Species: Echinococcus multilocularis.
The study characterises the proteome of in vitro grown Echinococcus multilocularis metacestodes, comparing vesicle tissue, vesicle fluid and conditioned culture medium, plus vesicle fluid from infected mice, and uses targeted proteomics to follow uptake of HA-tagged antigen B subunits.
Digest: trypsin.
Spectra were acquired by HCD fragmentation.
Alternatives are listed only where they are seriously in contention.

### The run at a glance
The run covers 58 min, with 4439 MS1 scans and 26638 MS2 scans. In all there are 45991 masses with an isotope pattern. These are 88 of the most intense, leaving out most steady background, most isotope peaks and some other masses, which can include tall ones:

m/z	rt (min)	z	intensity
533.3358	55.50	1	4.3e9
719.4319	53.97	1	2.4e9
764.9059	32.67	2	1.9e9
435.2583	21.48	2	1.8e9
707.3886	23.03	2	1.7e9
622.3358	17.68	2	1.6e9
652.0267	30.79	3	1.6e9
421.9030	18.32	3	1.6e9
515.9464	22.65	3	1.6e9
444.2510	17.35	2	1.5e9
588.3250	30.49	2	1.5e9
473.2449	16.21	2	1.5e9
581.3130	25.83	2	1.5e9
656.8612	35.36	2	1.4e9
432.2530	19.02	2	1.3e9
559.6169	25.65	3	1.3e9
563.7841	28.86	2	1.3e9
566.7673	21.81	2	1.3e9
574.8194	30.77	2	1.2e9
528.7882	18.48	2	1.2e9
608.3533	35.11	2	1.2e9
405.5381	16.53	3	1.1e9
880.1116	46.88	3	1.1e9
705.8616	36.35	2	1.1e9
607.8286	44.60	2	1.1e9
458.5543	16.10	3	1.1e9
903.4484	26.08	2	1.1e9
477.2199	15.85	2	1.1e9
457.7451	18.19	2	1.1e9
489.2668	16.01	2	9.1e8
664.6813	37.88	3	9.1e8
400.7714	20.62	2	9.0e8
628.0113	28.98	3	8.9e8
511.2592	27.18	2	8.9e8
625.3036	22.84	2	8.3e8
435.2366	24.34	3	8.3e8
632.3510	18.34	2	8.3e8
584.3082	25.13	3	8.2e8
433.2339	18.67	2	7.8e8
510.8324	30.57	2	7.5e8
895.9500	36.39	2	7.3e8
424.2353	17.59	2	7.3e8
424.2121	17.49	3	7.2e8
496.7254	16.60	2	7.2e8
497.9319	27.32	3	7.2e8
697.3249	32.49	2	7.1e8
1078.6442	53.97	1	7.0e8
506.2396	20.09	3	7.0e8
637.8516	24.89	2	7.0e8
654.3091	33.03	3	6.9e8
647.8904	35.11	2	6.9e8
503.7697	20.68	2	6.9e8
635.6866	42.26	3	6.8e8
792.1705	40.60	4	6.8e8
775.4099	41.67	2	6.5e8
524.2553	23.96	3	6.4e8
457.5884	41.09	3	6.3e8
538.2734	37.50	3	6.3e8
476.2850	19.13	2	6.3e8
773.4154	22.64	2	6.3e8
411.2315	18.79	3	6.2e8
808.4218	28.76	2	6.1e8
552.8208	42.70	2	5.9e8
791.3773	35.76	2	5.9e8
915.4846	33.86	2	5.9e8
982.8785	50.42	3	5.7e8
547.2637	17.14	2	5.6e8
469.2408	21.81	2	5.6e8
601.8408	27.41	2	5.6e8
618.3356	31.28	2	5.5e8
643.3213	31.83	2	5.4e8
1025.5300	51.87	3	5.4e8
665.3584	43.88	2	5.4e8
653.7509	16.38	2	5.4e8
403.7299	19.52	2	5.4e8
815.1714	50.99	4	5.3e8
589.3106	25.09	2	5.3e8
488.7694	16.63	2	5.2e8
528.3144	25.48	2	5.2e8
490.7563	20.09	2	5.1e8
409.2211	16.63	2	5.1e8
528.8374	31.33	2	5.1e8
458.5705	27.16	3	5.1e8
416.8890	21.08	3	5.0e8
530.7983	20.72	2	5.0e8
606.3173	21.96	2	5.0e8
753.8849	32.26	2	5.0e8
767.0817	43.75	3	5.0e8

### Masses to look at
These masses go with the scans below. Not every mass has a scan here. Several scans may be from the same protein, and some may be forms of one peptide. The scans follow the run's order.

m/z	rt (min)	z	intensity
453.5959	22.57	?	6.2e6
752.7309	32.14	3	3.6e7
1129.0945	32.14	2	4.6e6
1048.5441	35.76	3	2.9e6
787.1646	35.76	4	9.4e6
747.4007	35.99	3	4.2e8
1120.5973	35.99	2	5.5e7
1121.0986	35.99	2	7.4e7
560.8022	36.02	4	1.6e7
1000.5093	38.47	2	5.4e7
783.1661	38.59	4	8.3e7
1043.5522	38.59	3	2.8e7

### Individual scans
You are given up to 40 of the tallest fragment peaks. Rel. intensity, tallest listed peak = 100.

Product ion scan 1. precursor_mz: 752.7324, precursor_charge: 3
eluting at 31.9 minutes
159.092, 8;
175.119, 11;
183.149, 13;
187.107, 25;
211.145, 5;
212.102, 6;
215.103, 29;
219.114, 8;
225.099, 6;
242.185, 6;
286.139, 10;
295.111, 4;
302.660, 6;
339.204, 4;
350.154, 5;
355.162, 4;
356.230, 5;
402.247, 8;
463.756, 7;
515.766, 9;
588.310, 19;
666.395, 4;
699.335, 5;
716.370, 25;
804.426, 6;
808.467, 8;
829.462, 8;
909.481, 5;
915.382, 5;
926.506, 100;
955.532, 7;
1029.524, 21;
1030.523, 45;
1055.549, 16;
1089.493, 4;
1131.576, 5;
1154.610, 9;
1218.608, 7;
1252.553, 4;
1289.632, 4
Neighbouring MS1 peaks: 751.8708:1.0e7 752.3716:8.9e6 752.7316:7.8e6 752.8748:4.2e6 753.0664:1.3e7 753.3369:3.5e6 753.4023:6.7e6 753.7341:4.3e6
Candidate sequences:
- LKNPNVAAFM[+15.9949]VEPIQGEAGVR [confident, 99%]
Assignments:
- 175.119: y1
- 183.149: int. PI-CO
- 211.145: int. PI
- 212.102: int. NP
- 219.114: int. AF
- 242.185: b2
- 295.111: int. FM[+15.9949]
- 339.204: b3-NH3
- 356.230: b3
- 402.247: y4
- 463.756: y9²⁺
- 588.310: y6
- 666.395: b6
- 699.335: y7-NH3
- 716.370: y7
- 808.467: b8
- 829.462: y8
- 909.481: y9-NH3
- 926.506: y9
- 955.532: b9
- 1055.549: y10
- 1154.610: y11

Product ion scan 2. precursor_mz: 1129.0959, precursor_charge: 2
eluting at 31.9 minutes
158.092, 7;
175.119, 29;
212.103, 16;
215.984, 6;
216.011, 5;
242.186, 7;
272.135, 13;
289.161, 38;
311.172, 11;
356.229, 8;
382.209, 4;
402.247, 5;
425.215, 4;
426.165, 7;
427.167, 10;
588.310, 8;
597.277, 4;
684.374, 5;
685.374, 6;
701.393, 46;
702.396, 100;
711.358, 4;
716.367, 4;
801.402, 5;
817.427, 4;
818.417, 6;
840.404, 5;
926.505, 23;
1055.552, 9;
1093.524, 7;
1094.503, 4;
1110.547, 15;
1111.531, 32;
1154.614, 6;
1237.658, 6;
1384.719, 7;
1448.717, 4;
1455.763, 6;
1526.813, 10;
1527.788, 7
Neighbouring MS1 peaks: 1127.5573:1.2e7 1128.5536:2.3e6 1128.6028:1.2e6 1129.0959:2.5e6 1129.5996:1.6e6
Candidate sequences:
- LKNPNVAAFM[+15.9949]VEPIQGEAGVR via the M+1 peak [confident, 98%]
Assignments:
- 158.092: y1-NH3
- 175.119: y1
- 242.186: b2
- 311.172: int. PNV
- 356.229: b3
- 382.209: int. PNVA
- 402.247: y4
- 425.215: int. NPNV
- 588.310: y6
- 716.367: y7
- 926.505: y9
- 1055.552: y10
- 1154.614: y11
- 1237.658: y12-CH4SO
- 1384.719: y13-CH4SO
- 1448.717: y13
- 1455.763: y14-CH4SO

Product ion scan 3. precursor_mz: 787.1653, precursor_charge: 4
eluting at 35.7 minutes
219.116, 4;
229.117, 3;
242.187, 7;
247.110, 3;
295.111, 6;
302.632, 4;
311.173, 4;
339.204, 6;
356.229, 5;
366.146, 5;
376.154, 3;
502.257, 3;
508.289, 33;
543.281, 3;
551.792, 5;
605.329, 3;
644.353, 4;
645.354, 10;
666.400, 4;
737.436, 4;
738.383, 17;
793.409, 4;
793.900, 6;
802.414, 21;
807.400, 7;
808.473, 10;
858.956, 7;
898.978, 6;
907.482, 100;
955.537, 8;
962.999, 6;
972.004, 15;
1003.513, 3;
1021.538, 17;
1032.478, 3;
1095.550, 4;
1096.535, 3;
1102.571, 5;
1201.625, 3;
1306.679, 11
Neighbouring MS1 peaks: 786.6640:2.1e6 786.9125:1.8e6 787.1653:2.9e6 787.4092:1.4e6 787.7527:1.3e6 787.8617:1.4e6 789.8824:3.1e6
Candidate sequences:
- LKNPNVAAFM[+15.9949]VEPIQGEAGVRVPSDGYLR via the M+2 peak [confident, 99%]
Assignments:
- 219.116: int. M[+15.9949]V-CO
- 229.117: int. VE
- 242.187: b2
- 247.110: int. M[+15.9949]V
- 295.111: int. FM[+15.9949]
- 311.173: int. PNV
- 339.204: b3-NH3
- 356.229: b3
- 366.146: int. AFM[+15.9949]
- 376.154: int. M[+15.9949]VE
- 508.289: y4
- 543.281: b10-NH3²⁺
- 551.792: b10²⁺
- 605.329: y17³⁺
- 645.354: y12²⁺
- 666.400: b6
- 737.436: b7
- 738.383: y14²⁺
- 793.409: y15-H2O²⁺
- 793.900: y15-NH3²⁺
- 802.414: y15²⁺
- 807.400: y7
- 808.473: b8
- 858.956: y16²⁺
- 898.978: y17-NH3²⁺
- 907.482: y17²⁺
- 955.537: b9
- 962.999: y18-H2O²⁺
- 972.004: y18²⁺
- 1021.538: y19²⁺
- 1102.571: b10

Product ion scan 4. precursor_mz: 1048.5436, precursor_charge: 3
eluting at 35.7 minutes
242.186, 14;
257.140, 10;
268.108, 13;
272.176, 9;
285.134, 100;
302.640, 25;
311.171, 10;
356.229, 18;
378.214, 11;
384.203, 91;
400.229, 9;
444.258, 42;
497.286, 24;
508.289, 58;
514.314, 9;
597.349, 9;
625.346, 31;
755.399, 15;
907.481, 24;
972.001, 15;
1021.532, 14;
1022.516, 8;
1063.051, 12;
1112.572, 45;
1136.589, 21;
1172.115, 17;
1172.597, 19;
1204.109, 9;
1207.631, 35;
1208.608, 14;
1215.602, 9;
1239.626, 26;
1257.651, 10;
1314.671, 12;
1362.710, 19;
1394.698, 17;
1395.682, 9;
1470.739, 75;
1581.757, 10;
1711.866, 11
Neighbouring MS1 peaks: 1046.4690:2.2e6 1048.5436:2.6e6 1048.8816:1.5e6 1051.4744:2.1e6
Relative to scan 1, the neutral mass is about 887.43 Da heavier. Shared peaks include that scan's b2 and b3. Moved by the same mass, divided by the ion's charge: scan 1's y9²⁺ to 907.481 (y17²⁺ here).
Candidate sequences:
- LKNPNVAAFM[+15.9949]VEPIQGEAGVRVPSDGYLR [fairly confident, 90%]
Assignments:
- 242.186: b2
- 311.171: int. PNV
- 356.229: b3
- 508.289: y4
- 907.481: y17²⁺
- 972.001: y18²⁺
- 1021.532: y19²⁺
- 1172.115: y22-CH4SO²⁺
- 1204.109: y22²⁺
- 1207.631: y23-CH4SO²⁺
- 1239.626: y23²⁺
- 1362.710: y26-CH4SO²⁺
- 1394.698: y26²⁺

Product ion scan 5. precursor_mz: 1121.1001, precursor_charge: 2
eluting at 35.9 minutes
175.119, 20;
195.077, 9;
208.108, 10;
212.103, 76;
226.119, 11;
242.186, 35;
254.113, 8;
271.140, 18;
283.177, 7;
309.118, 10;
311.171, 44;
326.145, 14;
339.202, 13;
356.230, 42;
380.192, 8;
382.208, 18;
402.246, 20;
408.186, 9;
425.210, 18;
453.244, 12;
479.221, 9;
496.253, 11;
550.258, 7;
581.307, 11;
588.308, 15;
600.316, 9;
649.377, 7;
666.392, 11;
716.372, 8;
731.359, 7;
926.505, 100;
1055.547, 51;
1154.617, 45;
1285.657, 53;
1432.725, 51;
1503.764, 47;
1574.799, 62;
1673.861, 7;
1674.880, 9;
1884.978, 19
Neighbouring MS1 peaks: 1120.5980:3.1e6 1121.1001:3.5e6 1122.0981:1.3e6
Candidate sequences:
- LKNPNVAAFMVEPIQGEAGVR via the M+1 peak [confident, 99%]
Assignments:
- 175.119: y1
- 212.103: int. NP
- 242.186: b2
- 311.171: int. PNV
- 326.145: int. NPN
- 339.202: b3-NH3
- 356.230: b3
- 382.208: int. PNVA
- 402.246: y4
- 453.244: int. PNVAA
- 588.308: y6
- 600.316: int. PNVAAF
- 666.392: b6
- 716.372: y7
- 926.505: y9
- 1055.547: y10
- 1154.617: y11
- 1285.657: y12
- 1432.725: y13
- 1503.764: y14
- 1574.799: y15
- 1673.861: y16
- 1884.978: y18

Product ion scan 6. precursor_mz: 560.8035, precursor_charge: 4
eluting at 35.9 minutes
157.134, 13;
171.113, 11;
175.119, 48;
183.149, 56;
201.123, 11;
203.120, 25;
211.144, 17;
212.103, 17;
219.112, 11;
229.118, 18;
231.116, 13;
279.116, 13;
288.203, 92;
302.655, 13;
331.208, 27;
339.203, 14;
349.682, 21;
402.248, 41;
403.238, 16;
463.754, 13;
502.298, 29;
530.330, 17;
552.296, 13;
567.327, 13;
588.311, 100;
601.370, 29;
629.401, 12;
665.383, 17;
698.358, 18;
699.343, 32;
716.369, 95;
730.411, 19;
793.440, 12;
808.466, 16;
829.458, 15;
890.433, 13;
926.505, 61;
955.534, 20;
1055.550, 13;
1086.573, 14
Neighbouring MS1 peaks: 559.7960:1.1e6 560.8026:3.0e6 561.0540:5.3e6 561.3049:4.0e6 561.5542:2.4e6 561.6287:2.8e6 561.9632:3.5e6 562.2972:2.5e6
Against scan 1, the neutral mass is about 15.99 Da lighter. The peaks in common include scan 1's y1, y4, y6, y7, y8, y9, y9²⁺ and y10.
Candidate sequences:
- LKNPNVAAFMVEPIQGEAGVR [confident, 99%]
Assignments:
- 175.119: y1
- 183.149: int. PI-CO
- 201.123: int. VE-CO
- 203.120: int. MV-CO
- 211.144: int. PI
- 212.103: int. NP
- 219.112: int. AF
- 229.118: int. VE
- 231.116: int. MV
- 279.116: int. FM
- 331.208: y3
- 339.203: b3-NH3
- 349.682: y7-H2O²⁺
- 402.248: y4
- 463.754: y9²⁺
- 567.327: b5
- 588.311: y6
- 698.358: y7-H2O
- 699.343: y7-NH3
- 716.369: y7
- 808.466: b8
- 829.458: y8
- 926.505: y9
- 955.534: b9
- 1055.550: y10
- 1086.573: b10
Apparently also in the isolation window: AVLHMLQC[+57.0215]EVVDLR, charge 3, m/z 561.63; its peaks: b2 171.113, y2 288.203, y4 502.298, b5 552.296, y5 601.370, b6 665.383, y6 730.411, b7 793.440

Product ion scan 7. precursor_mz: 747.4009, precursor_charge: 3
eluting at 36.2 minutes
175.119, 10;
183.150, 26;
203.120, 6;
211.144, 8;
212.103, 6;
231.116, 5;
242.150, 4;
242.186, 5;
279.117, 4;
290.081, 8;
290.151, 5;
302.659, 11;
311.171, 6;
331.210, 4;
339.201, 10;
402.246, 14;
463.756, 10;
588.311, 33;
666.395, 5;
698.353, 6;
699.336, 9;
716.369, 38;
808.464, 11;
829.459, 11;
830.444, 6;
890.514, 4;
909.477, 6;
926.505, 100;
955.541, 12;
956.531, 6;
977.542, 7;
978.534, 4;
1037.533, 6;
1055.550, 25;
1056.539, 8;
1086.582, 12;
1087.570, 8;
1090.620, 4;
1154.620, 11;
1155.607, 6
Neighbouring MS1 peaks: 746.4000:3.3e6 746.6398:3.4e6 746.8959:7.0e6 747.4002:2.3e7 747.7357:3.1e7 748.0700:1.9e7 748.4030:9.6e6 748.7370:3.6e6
The same neutral mass as scan 6, at another charge and at about the same time. Recurring here: that scan's y3, y4, y6, y7, y8, y9, y9²⁺ and y10.
Candidate sequences:
- LKNPNVAAFMVEPIQGEAGVR [confident, 99%]
Assignments:
- 175.119: y1
- 183.150: int. PI-CO
- 203.120: int. MV-CO
- 211.144: int. PI
- 212.103: int. NP
- 231.116: int. MV
- 242.150: int. IQ
- 242.186: b2
- 279.117: int. FM
- 290.151: int. AAF
- 311.171: int. PNV
- 331.210: y3
- 339.201: b3-NH3
- 402.246: y4
- 463.756: y9²⁺
- 588.311: y6
- 666.395: b6
- 698.353: y7-H2O
- 699.336: y7-NH3
- 716.369: y7
- 808.464: b8
- 829.459: y8
- 909.477: y9-NH3
- 926.505: y9
- 955.541: b9
- 1037.533: y10-H2O
- 1055.550: y10
- 1086.582: b10
- 1154.620: y11

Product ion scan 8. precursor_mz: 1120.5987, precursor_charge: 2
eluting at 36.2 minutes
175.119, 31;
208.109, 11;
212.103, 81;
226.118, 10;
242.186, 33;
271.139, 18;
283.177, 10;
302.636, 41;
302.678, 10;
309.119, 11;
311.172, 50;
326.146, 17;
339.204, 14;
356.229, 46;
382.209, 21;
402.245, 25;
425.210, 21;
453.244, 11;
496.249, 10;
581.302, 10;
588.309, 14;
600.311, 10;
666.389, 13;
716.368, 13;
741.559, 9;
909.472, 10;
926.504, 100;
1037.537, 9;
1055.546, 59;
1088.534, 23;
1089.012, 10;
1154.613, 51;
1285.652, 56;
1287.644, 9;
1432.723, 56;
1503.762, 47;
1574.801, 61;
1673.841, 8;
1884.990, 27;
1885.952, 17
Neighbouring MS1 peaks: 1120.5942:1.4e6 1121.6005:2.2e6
Same neutral mass as scan 7, in a different charge state and at about the same time. Recurring here: scan 7's b6, y1, y4, y6, y7, y9, y10 and y11.
Candidate sequences:
- LKNPNVAAFMVEPIQGEAGVR [confident, 99%]
Assignments:
- 175.119: y1
- 212.103: int. NP
- 242.186: b2
- 311.172: int. PNV
- 326.146: int. NPN
- 339.204: b3-NH3
- 356.229: b3
- 382.209: int. PNVA
- 402.245: y4
- 453.244: int. PNVAA
- 588.309: y6
- 600.311: int. PNVAAF
- 666.389: b6
- 716.368: y7
- 909.472: y9-NH3
- 926.504: y9
- 1037.537: y10-H2O
- 1055.546: y10
- 1154.613: y11
- 1285.652: y12
- 1432.723: y13
- 1503.762: y14
- 1574.801: y15

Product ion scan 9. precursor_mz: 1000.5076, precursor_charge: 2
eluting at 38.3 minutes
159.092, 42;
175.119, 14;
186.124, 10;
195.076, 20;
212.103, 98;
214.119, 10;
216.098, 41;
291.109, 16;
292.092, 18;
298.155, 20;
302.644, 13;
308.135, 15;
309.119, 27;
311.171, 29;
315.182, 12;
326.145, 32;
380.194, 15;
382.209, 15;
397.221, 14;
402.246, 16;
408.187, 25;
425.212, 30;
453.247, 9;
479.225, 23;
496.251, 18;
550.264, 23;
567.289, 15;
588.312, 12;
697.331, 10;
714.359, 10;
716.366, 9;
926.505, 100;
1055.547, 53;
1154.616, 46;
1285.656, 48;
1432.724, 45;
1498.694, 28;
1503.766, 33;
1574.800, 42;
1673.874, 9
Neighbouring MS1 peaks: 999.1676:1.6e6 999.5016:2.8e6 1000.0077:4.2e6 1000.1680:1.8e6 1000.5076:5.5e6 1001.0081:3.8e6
Candidate sequences:
- NPNVAAFMVEPIQGEAGVR via the M+1 peak [confident, 99%]
Assignments:
- 175.119: y1
- 186.124: int. NV-CO
- 195.076: b2-NH3
- 212.103: b2
- 214.119: int. NV
- 298.155: a3
- 308.135: b3-H2O
- 309.119: b3-NH3
- 311.171: int. PNV
- 326.145: b3
- 382.209: int. PNVA
- 397.221: a4
- 402.246: y4
- 408.187: b4-NH3
- 425.212: b4
- 453.247: int. PNVAA
- 479.225: b5-NH3
- 496.251: b5
- 550.264: b6-NH3
- 567.289: b6
- 588.312: y6
- 697.331: b7-NH3
- 714.359: b7
- 716.366: y7
- 926.505: y9
- 1055.547: y10
- 1154.616: y11
- 1285.656: y12
- 1432.724: y13
- 1503.766: y14
- 1574.800: y15
- 1673.874: y16

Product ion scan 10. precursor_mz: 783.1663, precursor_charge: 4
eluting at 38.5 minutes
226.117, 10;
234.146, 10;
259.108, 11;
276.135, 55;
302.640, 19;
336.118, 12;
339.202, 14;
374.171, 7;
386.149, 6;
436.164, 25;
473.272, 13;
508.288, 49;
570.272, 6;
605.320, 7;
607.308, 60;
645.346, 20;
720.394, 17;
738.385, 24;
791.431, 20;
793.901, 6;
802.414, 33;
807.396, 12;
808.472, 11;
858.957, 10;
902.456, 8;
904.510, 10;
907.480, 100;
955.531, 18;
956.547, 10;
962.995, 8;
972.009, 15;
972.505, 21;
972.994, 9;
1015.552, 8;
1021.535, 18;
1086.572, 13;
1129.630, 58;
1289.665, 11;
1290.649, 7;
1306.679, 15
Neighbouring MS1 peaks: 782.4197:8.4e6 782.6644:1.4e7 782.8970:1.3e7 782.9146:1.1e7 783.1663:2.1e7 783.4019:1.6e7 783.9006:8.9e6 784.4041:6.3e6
Candidate sequences:
- LKNPNVAAFMVEPIQGEAGVRVPSDGYLR via the M+2 peak [fairly confident, 90%]
Assignments:
- 336.118: int. DGY
- 339.202: b3-NH3
- 508.288: y4
- 605.320: y17³⁺
- 645.346: y12²⁺
- 720.394: b7-NH3
- 738.385: y14²⁺
- 791.431: b8-NH3
- 793.901: y15-NH3²⁺
- 802.414: y15²⁺
- 807.396: y7
- 808.472: b8
- 858.957: y16²⁺
- 907.480: y17²⁺
- 955.531: b9
- 962.995: y18-H2O²⁺
- 972.009: y18²⁺
- 972.505: y18²⁺+i
- 1021.535: y19²⁺
- 1086.572: b10

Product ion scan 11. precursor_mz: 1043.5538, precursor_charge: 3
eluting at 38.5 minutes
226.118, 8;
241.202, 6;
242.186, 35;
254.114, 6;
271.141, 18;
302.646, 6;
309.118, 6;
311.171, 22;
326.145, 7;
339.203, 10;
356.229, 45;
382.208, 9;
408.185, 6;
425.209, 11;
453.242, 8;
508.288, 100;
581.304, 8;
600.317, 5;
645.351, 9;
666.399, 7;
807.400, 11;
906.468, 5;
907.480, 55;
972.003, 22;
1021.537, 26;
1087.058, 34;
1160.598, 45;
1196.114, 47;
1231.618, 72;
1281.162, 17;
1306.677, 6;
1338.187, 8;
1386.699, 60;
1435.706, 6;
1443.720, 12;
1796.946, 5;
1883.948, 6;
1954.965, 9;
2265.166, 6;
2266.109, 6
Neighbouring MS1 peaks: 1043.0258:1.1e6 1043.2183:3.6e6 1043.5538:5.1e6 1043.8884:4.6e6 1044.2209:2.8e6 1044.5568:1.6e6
Candidate sequences:
- LKNPNVAAFMVEPIQGEAGVRVPSDGYLR via the M+1 peak [confident, 99%]
Assignments:
- 242.186: b2
- 311.171: int. PNV
- 326.145: int. NPN
- 339.203: b3-NH3
- 356.229: b3
- 382.208: int. PNVA
- 508.288: y4
- 600.317: int. PNVAAF
- 645.351: y12²⁺
- 666.399: b6
- 807.400: y7
- 906.468: y8
- 907.480: y17²⁺
- 972.003: y18²⁺
- 1021.537: y19²⁺
- 1087.058: y20²⁺
- 1160.598: y21²⁺
- 1196.114: y22²⁺
- 1231.618: y23²⁺
- 1281.162: y24²⁺
- 1338.187: y25²⁺
- 1386.699: y26²⁺
- 1443.720: y27²⁺

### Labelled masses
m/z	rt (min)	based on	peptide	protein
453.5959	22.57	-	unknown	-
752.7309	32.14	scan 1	LKNPNVAAFM[+15.9949]VEPIQGEAGVR	Ornithine aminotransferase (U6I0U1)
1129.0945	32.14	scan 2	LKNPNVAAFM[+15.9949]VEPIQGEAGVR via the M+1 peak	Ornithine aminotransferase (U6I0U1)
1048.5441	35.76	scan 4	LKNPNVAAFM[+15.9949]VEPIQGEAGVRVPSDGYLR	Ornithine aminotransferase (U6I0U1)
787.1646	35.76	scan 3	LKNPNVAAFM[+15.9949]VEPIQGEAGVRVPSDGYLR via the M+2 peak	Ornithine aminotransferase (U6I0U1)
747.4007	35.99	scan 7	LKNPNVAAFMVEPIQGEAGVR	Ornithine aminotransferase (U6I0U1)
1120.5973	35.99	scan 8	LKNPNVAAFMVEPIQGEAGVR	Ornithine aminotransferase (U6I0U1)
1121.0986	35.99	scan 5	LKNPNVAAFMVEPIQGEAGVR via the M+1 peak	Ornithine aminotransferase (U6I0U1)
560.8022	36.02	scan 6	LKNPNVAAFMVEPIQGEAGVR	Ornithine aminotransferase (U6I0U1)
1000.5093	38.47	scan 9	NPNVAAFMVEPIQGEAGVR via the M+1 peak	Ornithine aminotransferase (U6I0U1)
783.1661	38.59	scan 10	LKNPNVAAFMVEPIQGEAGVRVPSDGYLR via the M+2 peak	Ornithine aminotransferase (U6I0U1)
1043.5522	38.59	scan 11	LKNPNVAAFMVEPIQGEAGVRVPSDGYLR via the M+1 peak	Ornithine aminotransferase (U6I0U1)

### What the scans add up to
- Scans 1, 2, 3, 4, 5, 6, 7, 8, 9, 10 and 11: 3 peptides of Ornithine aminotransferase (EmuJ_001032200, U6I0U1). These scans cover residues 191-219 of its 412 residues.